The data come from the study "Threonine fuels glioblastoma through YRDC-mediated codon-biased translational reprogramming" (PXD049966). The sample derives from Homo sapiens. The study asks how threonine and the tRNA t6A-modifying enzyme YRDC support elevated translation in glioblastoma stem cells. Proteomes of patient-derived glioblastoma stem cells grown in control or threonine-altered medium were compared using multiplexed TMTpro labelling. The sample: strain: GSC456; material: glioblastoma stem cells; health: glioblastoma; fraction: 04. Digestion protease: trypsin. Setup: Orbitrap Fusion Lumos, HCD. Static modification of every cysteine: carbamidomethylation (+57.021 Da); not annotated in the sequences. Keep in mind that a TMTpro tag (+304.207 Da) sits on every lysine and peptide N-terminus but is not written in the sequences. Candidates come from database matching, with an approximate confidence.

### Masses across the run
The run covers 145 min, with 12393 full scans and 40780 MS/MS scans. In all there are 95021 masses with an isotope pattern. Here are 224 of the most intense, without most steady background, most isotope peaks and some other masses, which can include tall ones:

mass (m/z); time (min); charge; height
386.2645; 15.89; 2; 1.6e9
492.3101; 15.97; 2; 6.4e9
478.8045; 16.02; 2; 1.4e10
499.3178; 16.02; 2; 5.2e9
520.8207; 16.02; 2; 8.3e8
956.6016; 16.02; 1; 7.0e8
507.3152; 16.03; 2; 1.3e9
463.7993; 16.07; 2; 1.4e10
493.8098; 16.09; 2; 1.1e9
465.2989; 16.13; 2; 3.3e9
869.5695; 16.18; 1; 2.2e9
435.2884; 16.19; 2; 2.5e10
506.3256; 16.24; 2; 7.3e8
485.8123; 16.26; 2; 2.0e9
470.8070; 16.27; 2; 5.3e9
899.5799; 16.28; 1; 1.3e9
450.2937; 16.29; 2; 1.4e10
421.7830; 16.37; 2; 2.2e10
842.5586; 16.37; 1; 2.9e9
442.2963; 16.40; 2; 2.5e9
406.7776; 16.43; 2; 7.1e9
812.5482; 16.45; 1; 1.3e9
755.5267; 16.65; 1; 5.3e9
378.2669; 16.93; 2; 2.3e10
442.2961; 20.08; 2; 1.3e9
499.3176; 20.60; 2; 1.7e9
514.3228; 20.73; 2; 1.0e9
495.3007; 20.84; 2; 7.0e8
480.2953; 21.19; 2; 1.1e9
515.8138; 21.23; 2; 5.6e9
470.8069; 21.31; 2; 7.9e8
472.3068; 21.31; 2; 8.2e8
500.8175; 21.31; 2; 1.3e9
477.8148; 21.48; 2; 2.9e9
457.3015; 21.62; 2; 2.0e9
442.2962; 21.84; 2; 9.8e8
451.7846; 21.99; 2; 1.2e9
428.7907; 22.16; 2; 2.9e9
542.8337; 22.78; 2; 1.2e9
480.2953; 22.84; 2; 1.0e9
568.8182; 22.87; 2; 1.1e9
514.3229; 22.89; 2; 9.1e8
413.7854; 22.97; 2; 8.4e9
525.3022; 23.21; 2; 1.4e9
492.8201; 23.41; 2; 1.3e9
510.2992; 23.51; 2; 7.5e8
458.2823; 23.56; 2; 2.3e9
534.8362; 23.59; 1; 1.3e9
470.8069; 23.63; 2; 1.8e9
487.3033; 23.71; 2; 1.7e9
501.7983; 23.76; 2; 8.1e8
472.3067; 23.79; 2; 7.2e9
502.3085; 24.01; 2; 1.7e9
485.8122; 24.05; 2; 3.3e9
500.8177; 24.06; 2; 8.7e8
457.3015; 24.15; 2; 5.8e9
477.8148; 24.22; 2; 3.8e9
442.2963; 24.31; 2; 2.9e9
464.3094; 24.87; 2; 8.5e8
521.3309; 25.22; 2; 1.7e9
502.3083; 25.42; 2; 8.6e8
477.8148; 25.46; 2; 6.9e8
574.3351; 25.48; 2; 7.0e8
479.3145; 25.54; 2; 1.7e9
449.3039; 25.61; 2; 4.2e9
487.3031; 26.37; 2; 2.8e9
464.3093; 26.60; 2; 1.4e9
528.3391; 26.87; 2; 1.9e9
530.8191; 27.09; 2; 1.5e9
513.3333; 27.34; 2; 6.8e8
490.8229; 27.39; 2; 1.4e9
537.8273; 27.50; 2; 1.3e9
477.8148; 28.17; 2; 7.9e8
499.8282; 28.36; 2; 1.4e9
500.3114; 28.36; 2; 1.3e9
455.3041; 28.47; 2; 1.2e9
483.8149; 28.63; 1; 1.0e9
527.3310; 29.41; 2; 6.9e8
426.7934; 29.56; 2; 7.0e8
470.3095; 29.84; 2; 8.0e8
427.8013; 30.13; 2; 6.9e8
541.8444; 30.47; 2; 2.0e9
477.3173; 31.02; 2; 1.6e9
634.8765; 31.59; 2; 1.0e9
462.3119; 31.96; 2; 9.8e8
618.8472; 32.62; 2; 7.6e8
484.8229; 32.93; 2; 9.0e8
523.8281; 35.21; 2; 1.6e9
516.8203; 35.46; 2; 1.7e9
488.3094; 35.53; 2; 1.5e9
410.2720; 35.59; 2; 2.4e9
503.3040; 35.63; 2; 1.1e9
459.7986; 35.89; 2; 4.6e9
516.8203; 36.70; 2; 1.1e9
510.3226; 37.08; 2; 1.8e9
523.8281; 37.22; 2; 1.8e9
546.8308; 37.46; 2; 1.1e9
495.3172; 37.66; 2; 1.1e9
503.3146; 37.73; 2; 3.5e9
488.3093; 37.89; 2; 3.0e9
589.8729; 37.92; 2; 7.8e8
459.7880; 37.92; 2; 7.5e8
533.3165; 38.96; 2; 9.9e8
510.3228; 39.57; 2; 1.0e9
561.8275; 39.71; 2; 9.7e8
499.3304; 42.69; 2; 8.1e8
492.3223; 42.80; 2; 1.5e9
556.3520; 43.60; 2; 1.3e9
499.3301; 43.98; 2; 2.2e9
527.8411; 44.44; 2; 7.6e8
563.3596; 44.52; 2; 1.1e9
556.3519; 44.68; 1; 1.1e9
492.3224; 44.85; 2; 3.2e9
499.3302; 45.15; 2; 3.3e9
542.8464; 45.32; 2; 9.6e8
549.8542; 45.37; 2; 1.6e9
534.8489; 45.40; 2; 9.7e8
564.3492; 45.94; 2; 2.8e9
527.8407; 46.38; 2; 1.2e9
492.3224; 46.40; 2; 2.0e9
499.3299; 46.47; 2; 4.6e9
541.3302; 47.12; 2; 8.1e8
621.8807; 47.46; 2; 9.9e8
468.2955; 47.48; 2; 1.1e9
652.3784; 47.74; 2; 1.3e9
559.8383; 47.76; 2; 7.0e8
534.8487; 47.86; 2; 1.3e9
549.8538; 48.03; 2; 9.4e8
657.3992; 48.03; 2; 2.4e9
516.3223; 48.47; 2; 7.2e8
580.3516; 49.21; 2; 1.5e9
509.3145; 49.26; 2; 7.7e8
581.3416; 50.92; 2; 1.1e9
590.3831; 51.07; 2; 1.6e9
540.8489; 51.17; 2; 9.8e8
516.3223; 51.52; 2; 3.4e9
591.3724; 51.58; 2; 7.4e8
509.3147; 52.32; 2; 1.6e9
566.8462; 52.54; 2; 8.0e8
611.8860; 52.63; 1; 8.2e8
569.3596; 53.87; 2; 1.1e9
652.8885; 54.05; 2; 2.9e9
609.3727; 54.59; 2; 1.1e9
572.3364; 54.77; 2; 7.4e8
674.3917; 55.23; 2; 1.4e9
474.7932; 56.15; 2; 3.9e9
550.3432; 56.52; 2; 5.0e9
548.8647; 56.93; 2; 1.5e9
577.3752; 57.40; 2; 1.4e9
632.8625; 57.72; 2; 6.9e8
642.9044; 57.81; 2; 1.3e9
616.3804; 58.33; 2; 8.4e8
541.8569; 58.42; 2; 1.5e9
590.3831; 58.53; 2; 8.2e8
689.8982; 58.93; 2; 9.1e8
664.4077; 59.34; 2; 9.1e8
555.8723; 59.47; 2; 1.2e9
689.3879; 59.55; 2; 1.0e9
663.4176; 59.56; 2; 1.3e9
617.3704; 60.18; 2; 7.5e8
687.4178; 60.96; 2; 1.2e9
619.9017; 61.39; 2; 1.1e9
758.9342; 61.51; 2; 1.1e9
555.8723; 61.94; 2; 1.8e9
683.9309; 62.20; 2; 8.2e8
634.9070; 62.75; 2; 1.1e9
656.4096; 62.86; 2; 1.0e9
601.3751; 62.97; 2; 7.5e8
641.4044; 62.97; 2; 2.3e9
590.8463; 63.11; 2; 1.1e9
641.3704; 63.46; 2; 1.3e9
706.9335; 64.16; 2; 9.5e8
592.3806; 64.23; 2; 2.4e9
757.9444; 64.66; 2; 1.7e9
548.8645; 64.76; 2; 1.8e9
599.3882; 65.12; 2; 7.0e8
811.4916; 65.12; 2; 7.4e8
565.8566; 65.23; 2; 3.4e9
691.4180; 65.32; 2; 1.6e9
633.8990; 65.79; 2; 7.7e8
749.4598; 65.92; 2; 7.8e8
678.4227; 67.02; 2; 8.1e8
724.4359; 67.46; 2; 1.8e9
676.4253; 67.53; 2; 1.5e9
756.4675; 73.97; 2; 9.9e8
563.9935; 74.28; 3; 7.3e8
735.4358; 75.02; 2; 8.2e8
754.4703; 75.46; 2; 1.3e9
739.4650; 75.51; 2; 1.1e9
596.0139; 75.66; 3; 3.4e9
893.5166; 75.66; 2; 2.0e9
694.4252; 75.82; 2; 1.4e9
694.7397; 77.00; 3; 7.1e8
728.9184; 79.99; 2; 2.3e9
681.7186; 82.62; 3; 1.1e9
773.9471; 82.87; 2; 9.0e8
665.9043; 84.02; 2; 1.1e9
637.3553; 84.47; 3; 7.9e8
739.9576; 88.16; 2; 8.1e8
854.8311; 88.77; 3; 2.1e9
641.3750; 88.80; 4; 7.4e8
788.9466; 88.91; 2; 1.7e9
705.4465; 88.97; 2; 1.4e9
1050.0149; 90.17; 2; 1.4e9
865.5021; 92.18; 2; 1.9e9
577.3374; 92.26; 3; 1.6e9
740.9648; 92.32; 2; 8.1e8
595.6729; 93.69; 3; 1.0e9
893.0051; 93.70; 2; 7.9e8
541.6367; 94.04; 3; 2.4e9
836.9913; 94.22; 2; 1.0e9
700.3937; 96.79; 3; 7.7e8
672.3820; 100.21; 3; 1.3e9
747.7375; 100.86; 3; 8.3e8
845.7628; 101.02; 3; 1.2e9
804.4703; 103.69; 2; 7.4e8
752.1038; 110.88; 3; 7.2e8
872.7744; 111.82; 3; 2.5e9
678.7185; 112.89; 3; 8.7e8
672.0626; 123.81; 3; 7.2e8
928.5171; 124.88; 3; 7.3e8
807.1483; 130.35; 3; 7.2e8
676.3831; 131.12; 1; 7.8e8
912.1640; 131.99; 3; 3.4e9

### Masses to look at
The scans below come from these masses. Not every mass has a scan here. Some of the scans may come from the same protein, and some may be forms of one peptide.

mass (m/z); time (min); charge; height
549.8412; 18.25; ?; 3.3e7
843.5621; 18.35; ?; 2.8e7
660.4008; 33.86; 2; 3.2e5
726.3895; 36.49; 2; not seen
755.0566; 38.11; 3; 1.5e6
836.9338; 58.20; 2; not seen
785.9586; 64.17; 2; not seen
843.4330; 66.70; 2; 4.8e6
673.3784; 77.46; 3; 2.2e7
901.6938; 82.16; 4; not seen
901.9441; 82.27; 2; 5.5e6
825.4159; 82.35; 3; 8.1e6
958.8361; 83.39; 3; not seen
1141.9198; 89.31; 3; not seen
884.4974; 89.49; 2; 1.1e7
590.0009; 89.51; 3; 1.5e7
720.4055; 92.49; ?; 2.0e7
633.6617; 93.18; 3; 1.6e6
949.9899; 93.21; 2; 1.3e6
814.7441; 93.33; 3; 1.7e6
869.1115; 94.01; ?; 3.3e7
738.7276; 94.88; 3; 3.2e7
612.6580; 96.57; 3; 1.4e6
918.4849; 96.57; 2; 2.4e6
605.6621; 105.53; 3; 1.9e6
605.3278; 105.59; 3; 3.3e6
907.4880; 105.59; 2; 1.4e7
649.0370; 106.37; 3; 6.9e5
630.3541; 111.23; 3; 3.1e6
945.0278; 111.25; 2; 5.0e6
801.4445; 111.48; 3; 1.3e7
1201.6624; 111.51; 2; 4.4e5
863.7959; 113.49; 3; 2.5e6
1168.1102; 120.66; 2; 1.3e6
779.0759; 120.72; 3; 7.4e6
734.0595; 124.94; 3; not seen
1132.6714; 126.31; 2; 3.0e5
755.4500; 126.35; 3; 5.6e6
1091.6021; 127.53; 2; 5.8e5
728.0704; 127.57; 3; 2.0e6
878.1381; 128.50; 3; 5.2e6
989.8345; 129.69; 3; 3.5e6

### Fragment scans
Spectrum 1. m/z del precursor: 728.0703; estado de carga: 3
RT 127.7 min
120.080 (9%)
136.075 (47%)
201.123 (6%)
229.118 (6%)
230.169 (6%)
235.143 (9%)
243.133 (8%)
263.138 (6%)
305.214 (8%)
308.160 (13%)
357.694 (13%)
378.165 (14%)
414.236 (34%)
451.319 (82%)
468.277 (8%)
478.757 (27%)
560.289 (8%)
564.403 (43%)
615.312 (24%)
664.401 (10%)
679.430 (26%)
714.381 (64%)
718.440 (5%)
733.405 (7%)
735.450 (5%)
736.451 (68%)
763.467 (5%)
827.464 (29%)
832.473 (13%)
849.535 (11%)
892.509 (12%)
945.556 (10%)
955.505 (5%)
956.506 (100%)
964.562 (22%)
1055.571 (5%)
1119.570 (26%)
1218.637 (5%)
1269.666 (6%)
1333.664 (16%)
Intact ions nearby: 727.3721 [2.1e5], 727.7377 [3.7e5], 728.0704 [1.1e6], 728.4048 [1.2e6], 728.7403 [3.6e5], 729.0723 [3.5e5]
Rank 1: YM(+15.99)VLEYVDLGDLK (prob. 99%)
Fragment matches:
136.075,imm(Y)
201.123,int DL-CO
229.118,int DL
235.143,int YV-CO
243.133,int LE
263.138,int YV
305.214,cleaved tag
378.165,int YVD
451.319,y1
468.277,b1
564.403,y2
615.312,b2
679.430,y3
714.381,b3
718.440,y4-H2O
736.451,y4
763.467,b4-CH4SO
827.464,b4
849.535,y5
892.509,b5-CH4SO
956.506,b5
964.562,y6
1055.571,b6-CH4SO
1119.570,b6
1218.637,b7
1269.666,b8-CH4SO
1333.664,b8

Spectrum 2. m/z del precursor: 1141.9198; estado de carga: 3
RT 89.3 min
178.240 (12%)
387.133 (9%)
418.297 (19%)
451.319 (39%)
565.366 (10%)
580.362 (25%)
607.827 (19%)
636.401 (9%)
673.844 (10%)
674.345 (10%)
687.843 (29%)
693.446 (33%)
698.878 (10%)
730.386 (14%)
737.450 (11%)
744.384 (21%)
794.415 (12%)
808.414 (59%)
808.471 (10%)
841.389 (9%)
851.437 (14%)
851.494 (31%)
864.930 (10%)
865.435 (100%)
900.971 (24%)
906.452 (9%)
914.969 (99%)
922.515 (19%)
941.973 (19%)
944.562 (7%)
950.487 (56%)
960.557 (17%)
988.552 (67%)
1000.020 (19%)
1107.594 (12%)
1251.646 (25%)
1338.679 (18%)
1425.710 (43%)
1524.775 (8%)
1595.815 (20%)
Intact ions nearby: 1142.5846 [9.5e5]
Rank 1: LFATNHPECLQNVAVSSGSGQNDLEK (prob. 99%)
Fragment matches:
387.133,int PEC
418.297,b1
451.319,y1
565.366,b2
580.362,y2
607.827,b8++
636.401,b3
687.843,b9++
693.446,y3
737.450,b4
744.384,b10++
808.414,b11++
808.471,y4
851.494,b5
865.435,b12++
906.452,b13-NH3++
914.969,b13++
922.515,y5
941.973,b14-NH3++
950.487,b14++
960.557,a6
988.552,b6
1000.020,b15++
1107.594,y7
1251.646,y9
1338.679,y10
1425.710,y11
1524.775,y12
1595.815,y13

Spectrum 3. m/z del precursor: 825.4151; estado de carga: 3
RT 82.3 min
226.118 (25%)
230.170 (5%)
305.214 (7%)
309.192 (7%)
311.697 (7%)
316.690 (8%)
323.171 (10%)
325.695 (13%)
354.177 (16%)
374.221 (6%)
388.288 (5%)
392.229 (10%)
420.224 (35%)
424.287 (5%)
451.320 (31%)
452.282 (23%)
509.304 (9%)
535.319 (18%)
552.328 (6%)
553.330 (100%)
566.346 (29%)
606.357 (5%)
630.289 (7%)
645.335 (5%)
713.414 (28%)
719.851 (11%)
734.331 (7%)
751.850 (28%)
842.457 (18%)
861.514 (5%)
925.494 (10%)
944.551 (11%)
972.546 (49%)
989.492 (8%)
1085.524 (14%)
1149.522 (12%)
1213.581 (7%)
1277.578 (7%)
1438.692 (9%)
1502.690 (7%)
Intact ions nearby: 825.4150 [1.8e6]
Rank 1: FTPPPQPQQCM(+15.99)EFDK (prob. 99%)
Fragment matches:
226.118,int PQ
305.214,cleaved tag
323.171,int PPQ
354.177,int QPQ
420.224,int PPPQ
424.287,a1
451.320,y1
452.282,b1
535.319,b2-H2O
553.330,b2
566.346,y2
630.289,y7-H2O++
645.335,int PPPQPQ
713.414,y3
719.851,y9-CH4SO++
751.850,y9++
842.457,y4
925.494,y5-CH4SO
944.551,a6
972.546,b6
989.492,y5
1085.524,y6-CH4SO
1149.522,y6
1213.581,y7-CH4SO
1277.578,y7
1438.692,y9-CH4SO
1502.690,y9

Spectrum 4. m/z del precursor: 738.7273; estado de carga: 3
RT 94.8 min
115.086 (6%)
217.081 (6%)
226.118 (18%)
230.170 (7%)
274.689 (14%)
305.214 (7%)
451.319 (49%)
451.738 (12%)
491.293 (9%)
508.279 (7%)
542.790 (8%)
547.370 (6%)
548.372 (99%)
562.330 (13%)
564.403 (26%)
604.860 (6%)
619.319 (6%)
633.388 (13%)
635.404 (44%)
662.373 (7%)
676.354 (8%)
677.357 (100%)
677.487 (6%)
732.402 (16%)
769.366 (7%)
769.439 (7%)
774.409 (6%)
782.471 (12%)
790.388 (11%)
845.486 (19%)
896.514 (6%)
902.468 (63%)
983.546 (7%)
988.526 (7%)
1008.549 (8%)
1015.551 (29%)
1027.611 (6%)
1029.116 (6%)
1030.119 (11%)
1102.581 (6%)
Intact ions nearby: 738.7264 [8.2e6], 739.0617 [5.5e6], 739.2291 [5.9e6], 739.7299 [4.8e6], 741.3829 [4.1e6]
Rank 1: WADPQISESNFSPK (prob. 99%)
Fragment matches:
217.081,int SE
226.118,int PQ
274.689,y2++
305.214,cleaved tag
451.319,y1
491.293,b1
548.372,y2
562.330,b2
635.404,y3
677.357,b3
774.409,b4
782.471,y4
896.514,y5
902.468,b5
983.546,y6
1015.551,b6
1102.581,b7

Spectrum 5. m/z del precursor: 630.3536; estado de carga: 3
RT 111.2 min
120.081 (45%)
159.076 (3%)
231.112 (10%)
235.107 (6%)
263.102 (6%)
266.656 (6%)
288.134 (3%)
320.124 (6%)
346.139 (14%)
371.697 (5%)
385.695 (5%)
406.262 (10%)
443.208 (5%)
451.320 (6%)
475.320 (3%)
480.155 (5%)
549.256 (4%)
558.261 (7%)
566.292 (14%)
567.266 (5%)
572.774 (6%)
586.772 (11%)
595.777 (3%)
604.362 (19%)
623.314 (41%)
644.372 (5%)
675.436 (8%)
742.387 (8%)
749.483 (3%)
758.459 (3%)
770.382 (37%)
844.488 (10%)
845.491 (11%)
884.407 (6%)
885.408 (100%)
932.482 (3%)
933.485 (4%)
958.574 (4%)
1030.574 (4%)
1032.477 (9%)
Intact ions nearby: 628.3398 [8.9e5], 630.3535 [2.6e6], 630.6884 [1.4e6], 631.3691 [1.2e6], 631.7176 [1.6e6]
Rank 1: GLEPCAISIEVLGAR (prob. 90%)
Fragment matches:
475.320,b2
604.362,b3
644.372,y6
844.488,y8
845.491,y8 iso1
932.482,b6
933.485,b6 iso1

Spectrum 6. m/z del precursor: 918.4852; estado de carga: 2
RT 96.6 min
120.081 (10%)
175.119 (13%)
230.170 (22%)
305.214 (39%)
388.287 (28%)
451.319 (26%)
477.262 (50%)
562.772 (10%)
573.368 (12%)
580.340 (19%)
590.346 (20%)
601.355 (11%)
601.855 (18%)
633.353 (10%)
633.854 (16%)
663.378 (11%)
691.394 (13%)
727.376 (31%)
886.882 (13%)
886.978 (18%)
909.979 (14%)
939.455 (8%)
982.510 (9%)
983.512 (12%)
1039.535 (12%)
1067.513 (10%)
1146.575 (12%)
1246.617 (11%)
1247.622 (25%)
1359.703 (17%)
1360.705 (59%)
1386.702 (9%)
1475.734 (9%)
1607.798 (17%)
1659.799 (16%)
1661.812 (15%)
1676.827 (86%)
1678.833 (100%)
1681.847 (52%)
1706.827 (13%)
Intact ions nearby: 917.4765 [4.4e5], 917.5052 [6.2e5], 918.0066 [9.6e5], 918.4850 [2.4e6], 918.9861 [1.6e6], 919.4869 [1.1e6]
Rank 1: GDITYGQFAQLYR (prob. 99%)
Fragment matches:
120.081,imm(F)
175.119,y1
305.214,cleaved tag
477.262,b2
590.346,b3
691.394,b4
982.510,y8
1039.535,b7
1246.617,y10
1359.703,y11

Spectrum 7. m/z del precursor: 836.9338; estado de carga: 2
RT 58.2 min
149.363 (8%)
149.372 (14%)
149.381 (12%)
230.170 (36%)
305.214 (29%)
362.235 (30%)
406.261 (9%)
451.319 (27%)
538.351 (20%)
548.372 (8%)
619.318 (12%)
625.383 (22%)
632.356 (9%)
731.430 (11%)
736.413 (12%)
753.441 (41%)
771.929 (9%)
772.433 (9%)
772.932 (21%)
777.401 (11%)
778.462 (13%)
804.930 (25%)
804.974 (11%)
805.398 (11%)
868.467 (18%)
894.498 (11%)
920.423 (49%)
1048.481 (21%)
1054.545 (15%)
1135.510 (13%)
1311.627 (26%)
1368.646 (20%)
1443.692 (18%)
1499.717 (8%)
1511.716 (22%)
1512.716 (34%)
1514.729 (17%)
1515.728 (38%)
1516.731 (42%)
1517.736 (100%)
Rank 1: GPCWDQSSK (prob. 99%)
Fragment matches:
305.214,cleaved tag
362.235,b1
451.319,y1
538.351,y2
619.318,b3
625.383,y3
736.413,y4-NH3
753.441,y4
777.401,a4
805.398,b4
868.467,y5
920.423,b5
1048.481,b6
1054.545,y6
1135.510,b7
1311.627,y8

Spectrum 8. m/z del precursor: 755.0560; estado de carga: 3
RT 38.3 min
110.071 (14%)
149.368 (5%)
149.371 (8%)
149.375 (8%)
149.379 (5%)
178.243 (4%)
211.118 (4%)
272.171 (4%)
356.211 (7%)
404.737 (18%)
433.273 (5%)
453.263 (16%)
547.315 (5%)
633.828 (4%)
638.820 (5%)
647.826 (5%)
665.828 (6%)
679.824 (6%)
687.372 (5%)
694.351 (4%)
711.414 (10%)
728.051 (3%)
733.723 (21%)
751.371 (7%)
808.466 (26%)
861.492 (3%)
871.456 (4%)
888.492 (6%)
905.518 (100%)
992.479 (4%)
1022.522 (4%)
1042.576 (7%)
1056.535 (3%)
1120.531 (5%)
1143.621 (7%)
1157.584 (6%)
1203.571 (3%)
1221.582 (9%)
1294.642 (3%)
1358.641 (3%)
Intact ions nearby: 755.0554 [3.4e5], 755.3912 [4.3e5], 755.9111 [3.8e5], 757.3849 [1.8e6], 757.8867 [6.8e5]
Rank 1: QNM(+15.99)GPSGQTHPPPQTLPR (prob. 99%)
Fragment matches:
110.071,imm(H)
272.171,y2
356.211,y6++
404.737,y7++
433.273,b1
453.263,y8++
547.315,b2
679.824,b10++
687.372,b4-CH4SO
694.351,b3
711.414,y6
733.723,precursor-CH4SO+++
751.371,b4
808.466,y7
871.456,b6-CH4SO
888.492,y8-NH3
905.518,y8
992.479,b7
1042.576,y9
1056.535,b8-CH4SO
1120.531,b8
1143.621,y10
1157.584,b9-CH4SO
1203.571,b9-H2O
1221.582,b9
1294.642,b10-CH4SO
1358.641,b10

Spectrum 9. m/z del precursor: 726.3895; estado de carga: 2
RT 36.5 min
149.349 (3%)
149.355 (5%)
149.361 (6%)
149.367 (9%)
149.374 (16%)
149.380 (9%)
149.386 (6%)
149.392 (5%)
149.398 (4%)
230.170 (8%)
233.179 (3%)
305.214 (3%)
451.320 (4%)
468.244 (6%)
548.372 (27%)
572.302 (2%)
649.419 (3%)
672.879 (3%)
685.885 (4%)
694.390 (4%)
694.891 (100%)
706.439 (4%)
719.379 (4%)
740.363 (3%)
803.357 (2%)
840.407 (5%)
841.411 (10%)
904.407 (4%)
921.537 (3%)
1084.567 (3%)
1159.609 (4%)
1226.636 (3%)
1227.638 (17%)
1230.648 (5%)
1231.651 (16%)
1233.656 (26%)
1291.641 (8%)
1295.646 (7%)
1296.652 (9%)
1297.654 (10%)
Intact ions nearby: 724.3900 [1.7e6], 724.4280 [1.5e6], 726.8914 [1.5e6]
Rank 1: M(+31.99)STM(+15.99)TPK (prob. 40%); or other (prob. 60%)
Fragment matches:
305.214,cleaved tag
451.320,y1
468.244,b1
548.372,y2
649.419,y3
694.390,precursor-CH4SO++
803.357,b4
840.407,b5-CH4SO
904.407,b5

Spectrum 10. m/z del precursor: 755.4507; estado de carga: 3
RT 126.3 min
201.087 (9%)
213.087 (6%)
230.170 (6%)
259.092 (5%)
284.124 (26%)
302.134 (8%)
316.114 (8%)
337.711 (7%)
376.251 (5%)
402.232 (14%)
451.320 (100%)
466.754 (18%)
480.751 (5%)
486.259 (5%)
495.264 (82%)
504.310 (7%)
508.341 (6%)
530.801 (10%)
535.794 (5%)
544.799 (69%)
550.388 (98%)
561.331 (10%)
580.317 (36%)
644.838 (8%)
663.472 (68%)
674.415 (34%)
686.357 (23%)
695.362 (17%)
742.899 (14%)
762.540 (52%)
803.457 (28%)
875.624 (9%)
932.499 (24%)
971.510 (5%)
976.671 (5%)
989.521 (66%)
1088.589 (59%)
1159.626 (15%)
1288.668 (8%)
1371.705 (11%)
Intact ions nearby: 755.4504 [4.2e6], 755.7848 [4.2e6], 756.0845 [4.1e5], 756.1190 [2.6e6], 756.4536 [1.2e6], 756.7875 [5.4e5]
Rank 1: AQGLEEGVAETLVLVK (prob. 99%)
Fragment matches:
201.087,int AE
259.092,int EE
284.124,int AET-H2O
302.134,int AET
316.114,int EEG
376.251,b1
451.320,y1
504.310,b2
550.388,y2
561.331,b3
663.472,y3
674.415,b4
762.540,y4
803.457,b5
875.624,y5
932.499,b6
971.510,b7-H2O
976.671,y6
989.521,b7
1088.589,b8
1159.626,b9
1288.668,b10
1371.705,b11-H2O

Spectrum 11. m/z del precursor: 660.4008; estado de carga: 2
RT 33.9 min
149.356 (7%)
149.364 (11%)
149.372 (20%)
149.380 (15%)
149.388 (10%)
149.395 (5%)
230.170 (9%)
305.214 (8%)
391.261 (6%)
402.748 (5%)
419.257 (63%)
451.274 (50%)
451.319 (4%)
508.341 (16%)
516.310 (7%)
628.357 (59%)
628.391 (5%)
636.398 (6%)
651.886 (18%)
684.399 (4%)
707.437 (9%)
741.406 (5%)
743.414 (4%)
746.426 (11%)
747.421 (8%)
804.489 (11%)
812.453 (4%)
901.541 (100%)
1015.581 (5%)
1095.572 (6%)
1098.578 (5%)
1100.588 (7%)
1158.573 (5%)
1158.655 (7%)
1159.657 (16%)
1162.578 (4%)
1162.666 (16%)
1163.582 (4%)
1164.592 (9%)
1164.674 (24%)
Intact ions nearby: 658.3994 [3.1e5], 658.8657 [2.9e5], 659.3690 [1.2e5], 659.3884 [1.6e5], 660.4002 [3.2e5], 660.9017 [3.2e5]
Rank 1: NPPAQGK (prob. 99%)
Fragment matches:
305.214,cleaved tag
391.261,a1
402.748,y5++
419.257,b1
451.274,y6++
451.319,y1
508.341,y2
516.310,b2
636.398,y3
651.886,precursor-NH3++
684.399,b4
707.437,y4
804.489,y5
812.453,b5
901.541,y6

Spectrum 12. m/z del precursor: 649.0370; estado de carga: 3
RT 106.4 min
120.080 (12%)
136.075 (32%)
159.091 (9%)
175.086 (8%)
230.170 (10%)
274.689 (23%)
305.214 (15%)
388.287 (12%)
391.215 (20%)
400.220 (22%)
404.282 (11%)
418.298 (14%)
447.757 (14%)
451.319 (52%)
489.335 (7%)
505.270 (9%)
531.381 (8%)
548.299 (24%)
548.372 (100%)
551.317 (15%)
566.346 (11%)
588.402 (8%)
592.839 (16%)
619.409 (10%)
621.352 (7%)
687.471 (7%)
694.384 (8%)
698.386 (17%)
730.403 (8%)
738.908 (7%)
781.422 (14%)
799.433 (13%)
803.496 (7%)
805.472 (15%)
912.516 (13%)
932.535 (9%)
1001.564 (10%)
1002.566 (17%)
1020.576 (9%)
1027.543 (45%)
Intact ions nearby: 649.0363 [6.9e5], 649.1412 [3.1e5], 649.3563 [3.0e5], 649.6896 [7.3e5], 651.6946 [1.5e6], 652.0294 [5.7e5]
Rank 1: VM(+15.99)FTIDIGEAPK (prob. 99%)
Fragment matches:
120.080,imm(F)
274.689,y2++
305.214,cleaved tag
404.282,b1
451.319,y1
548.372,y2
551.317,b2
619.409,y3
698.386,b3
781.422,b4-H2O
799.433,b4
805.472,y5
912.516,b5
1027.543,b6

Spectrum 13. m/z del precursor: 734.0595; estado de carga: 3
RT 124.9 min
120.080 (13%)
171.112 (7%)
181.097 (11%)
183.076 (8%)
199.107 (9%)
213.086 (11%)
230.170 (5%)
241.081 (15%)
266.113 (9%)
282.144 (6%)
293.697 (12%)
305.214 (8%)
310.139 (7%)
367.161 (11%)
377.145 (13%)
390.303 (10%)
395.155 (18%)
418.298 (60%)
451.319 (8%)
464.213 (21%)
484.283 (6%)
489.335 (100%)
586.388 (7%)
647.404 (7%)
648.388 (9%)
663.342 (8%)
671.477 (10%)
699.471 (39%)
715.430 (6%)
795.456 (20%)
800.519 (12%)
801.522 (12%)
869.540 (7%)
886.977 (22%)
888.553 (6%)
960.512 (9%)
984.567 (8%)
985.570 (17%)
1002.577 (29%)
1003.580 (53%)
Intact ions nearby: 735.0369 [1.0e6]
Rank 1: TELFIAAEGIHTGQFVY (prob. 35%); or other (prob. 65%)
Fragment matches:
120.080,imm(F)
305.214,cleaved tag
648.388,b3
795.456,b4
886.977,b14++
960.512,b15++

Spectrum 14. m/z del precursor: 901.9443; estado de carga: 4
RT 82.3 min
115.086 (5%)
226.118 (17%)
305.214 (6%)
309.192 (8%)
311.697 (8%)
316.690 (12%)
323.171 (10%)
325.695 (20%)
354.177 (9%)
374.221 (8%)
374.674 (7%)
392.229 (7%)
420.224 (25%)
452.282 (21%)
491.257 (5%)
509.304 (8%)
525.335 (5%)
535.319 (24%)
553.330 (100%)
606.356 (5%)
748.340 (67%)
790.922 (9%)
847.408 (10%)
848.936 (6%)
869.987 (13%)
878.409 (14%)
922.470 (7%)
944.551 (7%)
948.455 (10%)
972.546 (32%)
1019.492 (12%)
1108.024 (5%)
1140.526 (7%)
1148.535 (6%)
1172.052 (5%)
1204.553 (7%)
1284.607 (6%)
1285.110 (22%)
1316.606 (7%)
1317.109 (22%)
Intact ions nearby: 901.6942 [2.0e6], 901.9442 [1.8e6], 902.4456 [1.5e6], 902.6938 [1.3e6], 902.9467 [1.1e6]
Rank 1: FTPPPQPQQCM(+15.99)EFDKEATVPCSATGR at M+1 (prob. 85%); or other (prob. 15%)
Fragment matches:
226.118,int PQ
305.214,cleaved tag
323.171,int PPQ
354.177,int QPQ
374.674,y7++
420.224,int PPPQ
452.282,b1
491.257,y5
525.335,a2
535.319,b2-H2O
553.330,b2
748.340,y7
790.922,y12++
847.408,y8
944.551,a6
948.455,y9
972.546,b6
1019.492,y10
1148.535,y11
1284.607,y20-CH4SO++
1285.110,y20-CH4SO++ iso1
1316.606,y20++
1317.109,y20++ iso1

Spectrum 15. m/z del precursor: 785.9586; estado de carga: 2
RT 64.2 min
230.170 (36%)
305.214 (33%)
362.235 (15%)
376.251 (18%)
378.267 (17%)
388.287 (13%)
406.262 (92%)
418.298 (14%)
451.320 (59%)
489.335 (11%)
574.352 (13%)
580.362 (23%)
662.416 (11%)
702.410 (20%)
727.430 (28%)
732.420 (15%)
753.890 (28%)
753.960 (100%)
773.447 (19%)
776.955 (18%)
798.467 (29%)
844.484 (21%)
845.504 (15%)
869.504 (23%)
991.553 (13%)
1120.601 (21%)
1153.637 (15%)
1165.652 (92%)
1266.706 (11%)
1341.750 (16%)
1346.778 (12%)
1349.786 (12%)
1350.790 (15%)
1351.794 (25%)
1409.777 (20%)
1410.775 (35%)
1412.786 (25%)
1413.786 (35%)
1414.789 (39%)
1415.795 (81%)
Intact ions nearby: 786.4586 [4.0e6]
Rank 1: TPAQAAFEK (prob. 99%)
Fragment matches:
305.214,cleaved tag
378.267,a1
406.262,b1
451.320,y1
574.352,b3
580.362,y2
702.410,b4
727.430,y3
773.447,b5
776.955,precursor-H2O++
798.467,y4
844.484,b6
869.504,y5
991.553,b7
1120.601,b8
1165.652,y8

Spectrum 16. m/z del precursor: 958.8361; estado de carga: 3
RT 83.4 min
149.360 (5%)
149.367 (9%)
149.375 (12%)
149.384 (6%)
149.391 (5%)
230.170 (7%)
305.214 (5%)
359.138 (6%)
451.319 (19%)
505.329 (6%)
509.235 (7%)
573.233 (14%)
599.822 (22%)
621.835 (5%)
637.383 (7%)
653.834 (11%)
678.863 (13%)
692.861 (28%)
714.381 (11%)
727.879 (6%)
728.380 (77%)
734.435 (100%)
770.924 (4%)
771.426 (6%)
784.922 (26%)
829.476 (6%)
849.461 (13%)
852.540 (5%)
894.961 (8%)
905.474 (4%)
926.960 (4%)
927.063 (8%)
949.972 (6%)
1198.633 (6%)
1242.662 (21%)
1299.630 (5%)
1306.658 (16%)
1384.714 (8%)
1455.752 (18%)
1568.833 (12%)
Rank 1: KDCGEWAIPGGM(+15.99)VDPGEK (prob. 99%)
Fragment matches:
305.214,cleaved tag
359.138,int PGGM(+15.99)
451.319,y1
573.233,int PGGM(+15.99)VD
599.822,b5++
621.835,y10-CH4SO++
637.383,y3
653.834,y10++
692.861,b6++
728.380,b7++
734.435,y4
784.922,b8++
849.461,y5
852.540,b2
1198.633,b5
1242.662,y10-CH4SO
1306.658,y10
1384.714,b6
1455.752,b7
1568.833,b8

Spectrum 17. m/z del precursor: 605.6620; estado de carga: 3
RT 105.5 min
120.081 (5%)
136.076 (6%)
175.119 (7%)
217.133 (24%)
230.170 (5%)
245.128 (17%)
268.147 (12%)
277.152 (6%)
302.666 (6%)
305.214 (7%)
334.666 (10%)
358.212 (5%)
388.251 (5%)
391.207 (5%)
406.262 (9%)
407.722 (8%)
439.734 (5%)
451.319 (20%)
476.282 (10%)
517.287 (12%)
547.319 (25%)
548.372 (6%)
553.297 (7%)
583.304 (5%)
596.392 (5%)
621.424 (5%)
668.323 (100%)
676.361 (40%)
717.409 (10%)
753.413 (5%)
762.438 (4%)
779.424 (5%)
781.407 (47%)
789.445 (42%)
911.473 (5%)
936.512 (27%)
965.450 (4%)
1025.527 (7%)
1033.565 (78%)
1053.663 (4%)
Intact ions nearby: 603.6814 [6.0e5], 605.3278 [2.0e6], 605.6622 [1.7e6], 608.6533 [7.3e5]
Rank 1: TM(+15.99)DLPFLEASTLR at M+1 (prob. 99%)
Fragment matches:
120.081,imm(F)
175.119,y1
217.133,int PF-CO
245.128,int PF
305.214,cleaved tag
358.212,int LPF
406.262,b1
476.282,y4
517.287,y9++
547.319,y5
553.297,b2
668.323,b3
676.361,y6
717.409,b4-CH4SO
753.413,a4
781.407,b4
789.445,y7
936.512,y8
1025.527,b6
1033.565,y9

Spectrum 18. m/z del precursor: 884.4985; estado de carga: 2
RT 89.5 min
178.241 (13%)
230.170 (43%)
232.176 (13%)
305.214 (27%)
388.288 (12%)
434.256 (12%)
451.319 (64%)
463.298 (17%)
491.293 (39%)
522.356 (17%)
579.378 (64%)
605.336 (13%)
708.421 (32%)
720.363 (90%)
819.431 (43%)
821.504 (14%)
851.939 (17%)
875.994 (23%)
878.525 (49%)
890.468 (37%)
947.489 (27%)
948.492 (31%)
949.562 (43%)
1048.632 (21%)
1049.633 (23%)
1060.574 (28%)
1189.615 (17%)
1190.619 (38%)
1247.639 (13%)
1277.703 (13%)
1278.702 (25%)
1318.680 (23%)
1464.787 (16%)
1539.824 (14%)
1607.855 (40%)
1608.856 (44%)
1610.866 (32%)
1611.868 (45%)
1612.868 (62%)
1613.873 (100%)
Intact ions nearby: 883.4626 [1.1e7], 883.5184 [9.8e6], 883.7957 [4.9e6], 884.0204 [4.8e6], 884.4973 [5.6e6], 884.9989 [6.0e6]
Rank 1: WNDVAGLEGAK (prob. 99%)
Fragment matches:
305.214,cleaved tag
451.319,y1
463.298,a1
491.293,b1
522.356,y2
579.378,y3
605.336,b2
708.421,y4
720.363,b3
819.431,b4
821.504,y5
878.525,y6
890.468,b5
947.489,b6
948.492,b6 iso1
949.562,y7
1048.632,y8
1049.633,y8 iso1
1060.574,b7
1189.615,b8
1277.703,y10

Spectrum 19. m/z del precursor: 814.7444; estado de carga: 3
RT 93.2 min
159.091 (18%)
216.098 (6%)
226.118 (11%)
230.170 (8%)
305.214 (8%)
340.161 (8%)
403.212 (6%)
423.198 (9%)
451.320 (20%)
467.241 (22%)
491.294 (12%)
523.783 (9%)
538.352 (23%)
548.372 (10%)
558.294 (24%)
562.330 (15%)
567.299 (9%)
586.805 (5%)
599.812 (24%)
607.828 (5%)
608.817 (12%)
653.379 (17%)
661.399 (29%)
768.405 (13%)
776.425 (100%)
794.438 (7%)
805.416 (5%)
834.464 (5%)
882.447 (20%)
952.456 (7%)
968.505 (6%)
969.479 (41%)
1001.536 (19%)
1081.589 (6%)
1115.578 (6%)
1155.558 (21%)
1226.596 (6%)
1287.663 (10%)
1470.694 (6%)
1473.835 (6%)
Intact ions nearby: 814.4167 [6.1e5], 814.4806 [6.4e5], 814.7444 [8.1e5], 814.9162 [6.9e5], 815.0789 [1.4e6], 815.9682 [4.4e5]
Rank 1: WAVDPQNTAWSNDDSK (prob. 99%)
Fragment matches:
159.091,imm(W)
216.098,int NT
226.118,int PQ
305.214,cleaved tag
340.161,int PQN
451.320,y1
491.294,b1
538.352,y2
562.330,b2
653.379,y3
661.399,b3
768.405,y4
776.425,b4
882.447,y5
952.456,y6-NH3
969.479,y6
1001.536,b6
1115.578,b7
1155.558,y7
1226.596,y8
1287.663,b9

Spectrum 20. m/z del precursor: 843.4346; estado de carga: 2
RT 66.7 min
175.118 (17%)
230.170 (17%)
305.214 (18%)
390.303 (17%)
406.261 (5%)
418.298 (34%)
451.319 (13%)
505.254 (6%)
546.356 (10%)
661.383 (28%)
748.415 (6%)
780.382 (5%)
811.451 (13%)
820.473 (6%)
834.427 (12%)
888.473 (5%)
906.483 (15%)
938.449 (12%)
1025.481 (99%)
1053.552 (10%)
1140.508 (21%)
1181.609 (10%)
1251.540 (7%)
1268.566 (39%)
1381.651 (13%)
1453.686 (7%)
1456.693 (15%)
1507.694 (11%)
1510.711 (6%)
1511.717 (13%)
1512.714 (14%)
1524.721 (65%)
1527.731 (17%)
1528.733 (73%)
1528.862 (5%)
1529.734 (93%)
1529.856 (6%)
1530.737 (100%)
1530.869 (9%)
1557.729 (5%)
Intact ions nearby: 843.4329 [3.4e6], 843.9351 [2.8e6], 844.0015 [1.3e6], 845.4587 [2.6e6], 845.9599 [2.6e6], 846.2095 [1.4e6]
Rank 1: LQDSGTFQCVAR (prob. 99%)
Fragment matches:
175.118,y1
305.214,cleaved tag
390.303,a1
418.298,b1
505.254,y4
546.356,b2
661.383,b3
748.415,b4
780.382,y6
834.427,precursor-H2O++
888.473,b6-H2O
906.483,b6
938.449,y8
1025.481,y9
1053.552,b7
1140.508,y10
1181.609,b8
1251.540,y11-NH3
1268.566,y11

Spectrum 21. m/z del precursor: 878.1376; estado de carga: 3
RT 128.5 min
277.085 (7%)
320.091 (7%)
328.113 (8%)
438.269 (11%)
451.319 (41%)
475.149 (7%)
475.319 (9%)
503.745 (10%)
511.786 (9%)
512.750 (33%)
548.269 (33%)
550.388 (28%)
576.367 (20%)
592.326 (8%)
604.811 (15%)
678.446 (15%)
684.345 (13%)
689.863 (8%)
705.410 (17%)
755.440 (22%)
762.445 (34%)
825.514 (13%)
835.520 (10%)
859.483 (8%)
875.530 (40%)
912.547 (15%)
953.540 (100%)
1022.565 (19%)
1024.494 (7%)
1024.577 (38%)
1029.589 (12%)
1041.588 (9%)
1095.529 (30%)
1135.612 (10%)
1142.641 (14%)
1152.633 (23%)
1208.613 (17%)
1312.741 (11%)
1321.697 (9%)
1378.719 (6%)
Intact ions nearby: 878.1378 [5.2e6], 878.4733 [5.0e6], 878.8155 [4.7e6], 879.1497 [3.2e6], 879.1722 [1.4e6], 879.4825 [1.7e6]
Rank 1: GLTWLM(+15.99)EDTLQAPTPLQIER (prob. 90%)
Fragment matches:
277.085,int M(+15.99)E
475.319,b2
576.367,b3
755.440,y6
762.445,b4
875.530,b5
953.540,y8
1022.565,b6
1024.577,y9
1135.612,y10-NH3
1152.633,y10
Probably mixed in: EGTIGDM(+15.99)AILGITESFQVK [z=3] - y1 451.319, y2 550.388, b3 592.326, y3 678.446, b4 705.410, y4 825.514, y5 912.547, b7 1024.494, y6 1041.588, b8 1095.529, y7 1142.641, b9 1208.613, y9 1312.741, b10 1321.697, b11 1378.719

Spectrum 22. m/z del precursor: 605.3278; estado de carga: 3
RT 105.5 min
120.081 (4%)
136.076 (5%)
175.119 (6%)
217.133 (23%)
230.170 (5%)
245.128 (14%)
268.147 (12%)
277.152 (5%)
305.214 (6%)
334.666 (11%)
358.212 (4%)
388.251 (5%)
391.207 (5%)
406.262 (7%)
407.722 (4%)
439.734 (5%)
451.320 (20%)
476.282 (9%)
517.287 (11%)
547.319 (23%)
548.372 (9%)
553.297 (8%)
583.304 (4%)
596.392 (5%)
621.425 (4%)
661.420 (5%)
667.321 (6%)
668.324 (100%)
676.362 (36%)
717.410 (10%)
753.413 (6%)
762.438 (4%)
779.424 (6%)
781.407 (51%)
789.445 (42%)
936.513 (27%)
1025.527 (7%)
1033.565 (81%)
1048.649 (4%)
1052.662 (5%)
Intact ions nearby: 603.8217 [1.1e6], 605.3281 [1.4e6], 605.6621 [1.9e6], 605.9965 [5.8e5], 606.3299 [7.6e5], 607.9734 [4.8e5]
Rank 1: TM(+15.99)DLPFLEASTLR (prob. 99%)
Fragment matches:
120.081,imm(F)
175.119,y1
217.133,int PF-CO
245.128,int PF
305.214,cleaved tag
358.212,int LPF
406.262,b1
476.282,y4
517.287,y9++
547.319,y5
553.297,b2
668.324,b3
676.362,y6
717.410,b4-CH4SO
753.413,a4
781.407,b4
789.445,y7
936.513,y8
1025.527,b6
1033.565,y9

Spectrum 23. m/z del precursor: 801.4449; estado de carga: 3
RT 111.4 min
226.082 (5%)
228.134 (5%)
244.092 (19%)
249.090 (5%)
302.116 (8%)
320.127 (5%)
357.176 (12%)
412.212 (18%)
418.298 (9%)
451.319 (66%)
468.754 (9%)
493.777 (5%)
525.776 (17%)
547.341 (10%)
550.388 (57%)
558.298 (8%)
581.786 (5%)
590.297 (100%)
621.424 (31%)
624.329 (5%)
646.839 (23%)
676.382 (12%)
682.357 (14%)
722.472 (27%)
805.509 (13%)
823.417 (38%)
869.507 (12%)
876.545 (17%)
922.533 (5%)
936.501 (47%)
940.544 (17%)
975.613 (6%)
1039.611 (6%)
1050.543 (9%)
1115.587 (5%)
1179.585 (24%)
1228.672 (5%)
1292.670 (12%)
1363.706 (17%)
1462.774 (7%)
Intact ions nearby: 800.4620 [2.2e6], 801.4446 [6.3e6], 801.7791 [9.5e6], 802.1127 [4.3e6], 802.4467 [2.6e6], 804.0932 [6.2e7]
Rank 1: LEEM(+15.99)INELAVAM(+15.99)TAVK (prob. 99%)
Fragment matches:
226.082,int NE-H2O
228.134,int IN
244.092,int NE
249.090,int M(+15.99)T
302.116,int AM(+15.99)T-H2O
320.127,int AM(+15.99)T
357.176,int INE
418.298,b1
451.319,y1
547.341,b2
550.388,y2
621.424,y3
676.382,b3
722.472,y4
805.509,y5-CH4SO
823.417,b4
869.507,y5
876.545,y6-CH4SO
922.533,y6-H2O
936.501,b5
940.544,y6
975.613,y7-CH4SO
1039.611,y7
1050.543,b6
1115.587,b7-CH4SO
1179.585,b7
1228.672,b8-CH4SO
1292.670,b8
1363.706,b9
1462.774,b10

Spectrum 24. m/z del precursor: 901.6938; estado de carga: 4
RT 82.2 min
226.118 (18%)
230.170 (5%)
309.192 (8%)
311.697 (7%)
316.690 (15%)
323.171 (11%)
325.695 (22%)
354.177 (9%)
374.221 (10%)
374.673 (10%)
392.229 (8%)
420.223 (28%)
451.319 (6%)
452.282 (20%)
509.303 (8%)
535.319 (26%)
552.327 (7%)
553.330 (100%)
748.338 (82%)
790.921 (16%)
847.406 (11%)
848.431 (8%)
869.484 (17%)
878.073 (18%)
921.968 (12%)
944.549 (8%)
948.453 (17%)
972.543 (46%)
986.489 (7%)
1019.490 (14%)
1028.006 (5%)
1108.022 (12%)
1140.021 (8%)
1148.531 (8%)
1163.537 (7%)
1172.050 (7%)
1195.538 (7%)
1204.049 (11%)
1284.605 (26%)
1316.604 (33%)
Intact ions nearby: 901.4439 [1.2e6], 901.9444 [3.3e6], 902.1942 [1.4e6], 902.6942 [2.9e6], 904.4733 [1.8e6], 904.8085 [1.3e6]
Against scan 3, this peptide measures about 1129.52 Da heavier. Shared peaks include scan 3's b1, b2 and b6. Shifted by that mass, divided by the ion's charge: that scan's y9++ to 1316.604 (y20++ here).
Rank 1: FTPPPQPQQCM(+15.99)EFDKEATVPCSATGR (prob. 99%)
Fragment matches:
226.118,int PQ
323.171,int PPQ
354.177,int QPQ
374.673,y7++
420.223,int PPPQ
452.282,b1
535.319,b2-H2O
553.330,b2
748.338,y7
790.921,y12++
847.406,y8
848.431,y13++
878.073,y20+++
921.968,y14++
944.549,a6
948.453,y9
972.543,b6
986.489,y15++
1019.490,y10
1108.022,y17-CH4SO++
1140.021,y17++
1148.531,y11
1172.050,y18-CH4SO++
1195.538,y18-NH3++
1204.049,y18++
1284.605,y20-CH4SO++
1316.604,y20++

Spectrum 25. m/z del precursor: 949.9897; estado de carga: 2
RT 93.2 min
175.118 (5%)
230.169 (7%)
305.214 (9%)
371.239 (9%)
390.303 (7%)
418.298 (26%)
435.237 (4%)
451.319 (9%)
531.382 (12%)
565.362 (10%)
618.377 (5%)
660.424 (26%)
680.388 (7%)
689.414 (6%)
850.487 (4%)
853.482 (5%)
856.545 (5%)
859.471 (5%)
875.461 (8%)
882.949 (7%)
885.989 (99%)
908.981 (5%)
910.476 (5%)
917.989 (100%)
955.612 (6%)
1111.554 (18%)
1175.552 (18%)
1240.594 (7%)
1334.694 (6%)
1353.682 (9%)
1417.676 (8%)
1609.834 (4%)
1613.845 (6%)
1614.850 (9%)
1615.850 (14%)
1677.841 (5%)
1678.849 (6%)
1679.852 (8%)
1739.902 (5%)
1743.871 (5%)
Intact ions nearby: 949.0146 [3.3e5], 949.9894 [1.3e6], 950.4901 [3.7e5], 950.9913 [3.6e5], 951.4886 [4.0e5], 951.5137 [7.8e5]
Rank 1: LLEPVVCM(+15.99)SDM(+15.99)LR (prob. 99%)
Fragment matches:
175.118,y1
305.214,cleaved tag
371.239,y3-CH4SO
390.303,a1
418.298,b1
435.237,y3
531.382,b2
660.424,b3
856.545,b5
917.989,precursor-CH4SO++
955.612,b6
1175.552,y10-CH4SO
1417.676,y12-CH4SO

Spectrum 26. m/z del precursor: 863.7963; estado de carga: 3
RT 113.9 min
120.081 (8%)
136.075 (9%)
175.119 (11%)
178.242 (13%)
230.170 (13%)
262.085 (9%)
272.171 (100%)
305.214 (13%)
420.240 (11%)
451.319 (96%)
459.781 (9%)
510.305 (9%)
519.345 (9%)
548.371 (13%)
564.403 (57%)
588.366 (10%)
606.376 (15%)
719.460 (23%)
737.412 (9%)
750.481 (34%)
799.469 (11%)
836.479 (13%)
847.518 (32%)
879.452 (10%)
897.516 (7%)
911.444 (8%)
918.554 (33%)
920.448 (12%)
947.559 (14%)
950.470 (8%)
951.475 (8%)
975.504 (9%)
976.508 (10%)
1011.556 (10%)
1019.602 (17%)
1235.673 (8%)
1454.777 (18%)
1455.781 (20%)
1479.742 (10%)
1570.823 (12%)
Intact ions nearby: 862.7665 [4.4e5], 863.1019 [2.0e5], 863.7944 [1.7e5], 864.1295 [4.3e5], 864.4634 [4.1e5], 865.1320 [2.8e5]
Rank 1: TLSLQATSEDEVNM(+15.99)WIK (prob. 99%)
Fragment matches:
262.085,int NM(+15.99)
305.214,cleaved tag
451.319,y1
519.345,b2
564.403,y2
588.366,b3-H2O
606.376,b3
719.460,b4
750.481,y3
847.518,b5
897.516,y4
918.554,b6
947.559,y5-CH4SO
1011.556,y5
1019.602,b7
1235.673,b9
1479.742,b11

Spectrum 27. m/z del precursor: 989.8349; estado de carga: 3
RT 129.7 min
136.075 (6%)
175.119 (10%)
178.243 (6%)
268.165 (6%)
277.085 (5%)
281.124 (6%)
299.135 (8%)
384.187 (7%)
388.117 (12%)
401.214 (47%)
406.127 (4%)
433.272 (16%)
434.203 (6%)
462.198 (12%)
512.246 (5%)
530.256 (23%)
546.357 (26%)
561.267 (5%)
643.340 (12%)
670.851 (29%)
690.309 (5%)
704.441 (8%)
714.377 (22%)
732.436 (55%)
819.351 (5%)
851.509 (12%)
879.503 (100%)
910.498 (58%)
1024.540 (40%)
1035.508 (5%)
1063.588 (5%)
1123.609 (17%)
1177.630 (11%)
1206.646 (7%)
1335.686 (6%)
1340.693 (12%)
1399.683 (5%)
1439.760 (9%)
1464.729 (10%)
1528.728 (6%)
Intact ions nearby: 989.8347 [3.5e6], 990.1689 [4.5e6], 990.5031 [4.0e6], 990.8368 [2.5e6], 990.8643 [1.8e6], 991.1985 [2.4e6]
Rank 1: QLWFPSNYVEEM(+15.99)VNPVALEPER (prob. 99%)
Fragment matches:
136.075,imm(Y)
175.119,y1
268.165,int PVA
277.085,int EM(+15.99)
281.124,int PSN-H2O
299.135,int PSN
384.187,y3-NH3
388.117,int EEM(+15.99)-H2O
401.214,y3
406.127,int EEM(+15.99)
433.272,b1
462.198,int PSNY
512.246,y4-H2O
530.256,y4
546.357,b2
561.267,int PSNYV
643.340,y5
690.309,int PSNYVE
704.441,a3
714.377,y6
732.436,b3
851.509,a4
879.503,b4
910.498,y8
1024.540,y9
1063.588,b6
1123.609,y10
1177.630,b7
1206.646,y11-CH4SO
1335.686,y12-CH4SO
1340.693,b8
1399.683,y12
1439.760,b9
1464.729,y13-CH4SO
1528.728,y13

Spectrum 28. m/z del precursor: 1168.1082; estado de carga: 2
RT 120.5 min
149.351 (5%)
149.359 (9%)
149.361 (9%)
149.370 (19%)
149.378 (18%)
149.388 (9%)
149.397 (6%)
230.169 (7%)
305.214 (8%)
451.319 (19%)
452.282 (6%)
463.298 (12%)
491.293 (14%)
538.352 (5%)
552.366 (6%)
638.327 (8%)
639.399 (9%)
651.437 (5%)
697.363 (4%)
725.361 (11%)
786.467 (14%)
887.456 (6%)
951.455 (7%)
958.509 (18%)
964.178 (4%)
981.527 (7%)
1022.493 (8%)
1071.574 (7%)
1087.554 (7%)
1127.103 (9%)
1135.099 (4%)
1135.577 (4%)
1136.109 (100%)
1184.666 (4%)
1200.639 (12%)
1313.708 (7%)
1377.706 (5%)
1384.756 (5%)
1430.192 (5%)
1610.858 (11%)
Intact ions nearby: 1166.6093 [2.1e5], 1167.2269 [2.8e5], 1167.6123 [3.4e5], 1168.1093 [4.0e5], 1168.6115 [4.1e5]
Rank 1: WM(+15.99)SPEAILEGDFSTK (prob. 99%)
Fragment matches:
305.214,cleaved tag
451.319,y1
463.298,a1
491.293,b1
552.366,y2
638.327,b2
639.399,y3
697.363,a3
725.361,b3
786.467,y4
887.456,b5-CH4SO
951.455,b5
958.509,y6
1022.493,b6
1071.574,b7-CH4SO
1087.554,y7
1135.577,b7
1136.109,precursor-CH4SO++
1184.666,b8-CH4SO
1200.639,y8
1313.708,b9-CH4SO
1377.706,b9
1384.756,y10
1610.858,y12

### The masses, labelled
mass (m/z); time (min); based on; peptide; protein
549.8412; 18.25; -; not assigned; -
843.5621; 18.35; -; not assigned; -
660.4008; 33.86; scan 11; NPPAQGK; RBM12
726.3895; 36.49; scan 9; M(+31.99)STM(+15.99)TPK (only a guess); TMED2, if the peptide is right
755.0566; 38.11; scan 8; QNM(+15.99)GPSGQTHPPPQTLPR; RBM12
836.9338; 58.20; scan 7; GPCWDQSSK; PINX1
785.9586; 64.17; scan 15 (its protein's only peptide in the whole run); TPAQAAFEK; FAM32A (rests on one peptide)
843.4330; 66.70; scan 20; LQDSGTFQCVAR; PTK7
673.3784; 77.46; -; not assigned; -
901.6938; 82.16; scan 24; FTPPPQPQQCM(+15.99)EFDKEATVPCSATGR; PTK7
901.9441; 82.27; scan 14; FTPPPQPQQCM(+15.99)EFDKEATVPCSATGR at M+1; PTK7
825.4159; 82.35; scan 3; FTPPPQPQQCM(+15.99)EFDK; PTK7
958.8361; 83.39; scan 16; KDCGEWAIPGGM(+15.99)VDPGEK; NUDT9
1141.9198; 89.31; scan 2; LFATNHPECLQNVAVSSGSGQNDLEK; GMPR
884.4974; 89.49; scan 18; WNDVAGLEGAK; VPS4A
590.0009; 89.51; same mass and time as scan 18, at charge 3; WNDVAGLEGAK; VPS4A
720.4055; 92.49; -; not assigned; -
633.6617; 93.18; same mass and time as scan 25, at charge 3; LLEPVVCM(+15.99)SDM(+15.99)LR; VPS4A
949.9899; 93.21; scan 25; LLEPVVCM(+15.99)SDM(+15.99)LR; VPS4A
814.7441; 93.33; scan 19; WAVDPQNTAWSNDDSK; PINX1
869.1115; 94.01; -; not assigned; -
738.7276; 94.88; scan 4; WADPQISESNFSPK; NUDT9
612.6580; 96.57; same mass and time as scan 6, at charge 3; GDITYGQFAQLYR; PLCG1
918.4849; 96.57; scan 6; GDITYGQFAQLYR; PLCG1
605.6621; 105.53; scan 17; TM(+15.99)DLPFLEASTLR at M+1; PLCG1
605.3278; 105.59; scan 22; TM(+15.99)DLPFLEASTLR; PLCG1
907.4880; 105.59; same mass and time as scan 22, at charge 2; TM(+15.99)DLPFLEASTLR; PLCG1
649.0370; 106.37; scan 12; VM(+15.99)FTIDIGEAPK; TMED2
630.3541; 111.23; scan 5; GLEPCAISIEVLGAR; PLCG1
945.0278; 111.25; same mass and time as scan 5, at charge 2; GLEPCAISIEVLGAR; PLCG1
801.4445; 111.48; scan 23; LEEM(+15.99)INELAVAM(+15.99)TAVK; TMED2
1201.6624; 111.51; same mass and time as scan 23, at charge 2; LEEM(+15.99)INELAVAM(+15.99)TAVK; TMED2
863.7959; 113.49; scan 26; TLSLQATSEDEVNM(+15.99)WIK; PLCG1
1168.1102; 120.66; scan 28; WM(+15.99)SPEAILEGDFSTK; PTK7
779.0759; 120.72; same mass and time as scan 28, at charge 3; WM(+15.99)SPEAILEGDFSTK; PTK7
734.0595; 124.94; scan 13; TELFIAAEGIHTGQFVY (only a guess); RPL8, if the peptide is right
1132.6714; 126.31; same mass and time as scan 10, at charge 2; AQGLEEGVAETLVLVK; PTK7
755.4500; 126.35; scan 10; AQGLEEGVAETLVLVK; PTK7
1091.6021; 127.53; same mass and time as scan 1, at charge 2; YM(+15.99)VLEYVDLGDLK; PTK7
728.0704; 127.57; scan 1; YM(+15.99)VLEYVDLGDLK; PTK7
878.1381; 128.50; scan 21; GLTWLM(+15.99)EDTLQAPTPLQIER; PLCG1
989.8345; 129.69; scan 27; QLWFPSNYVEEM(+15.99)VNPVALEPER; PLCG1

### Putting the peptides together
- Scans 1, 3, 10, 14, 20, 24 and 28: 6 peptides of Inactive tyrosine-protein kinase 7 (PTK7, Q13308). These scans cover residues 93-104, 504-529, 815-830, 872-884 and 972-986 of its 1070 residues.
- Scans 4 and 16: 2 peptides of ADP-ribose pyrophosphatase, mitochondrial (NUDT9, Q9BW91). These scans cover residues 110-123 and 205-222 of its 350 residues.
- Scans 5, 6, 17, 21, 22, 26 and 27: 6 peptides of 1-phosphatidylinositol 4,5-bisphosphate phosphodiesterase gamma-1 (PLCG1, P19174). These scans cover residues 119-155, 206-218, 227-239, 838-859 and 1084-1098 of its 1290 residues.
- Scans 7 and 19: 2 peptides of PIN2/TERF1-interacting telomerase inhibitor 1 (PINX1, Q96BK5). These scans cover residues 13-28 and 263-271 of its 328 residues.
- Scans 8 and 11: 2 peptides of RNA-binding protein 12 (RBM12, Q9NTZ6). These scans cover residues 393-410 and 630-636 of its 932 residues.
- Scans 12 and 23: 2 peptides of Transmembrane emp24 domain-containing protein 2 (TMED2, Q15363). These scans cover residues 106-117 and 130-145 of its 201 residues. Scan 9 may belong here too.
- Scans 18 and 25: 2 peptides of Vacuolar protein sorting-associated protein 4A (VPS4A, Q9UN37). These scans cover residues 126-136 and 397-409 of its 437 residues.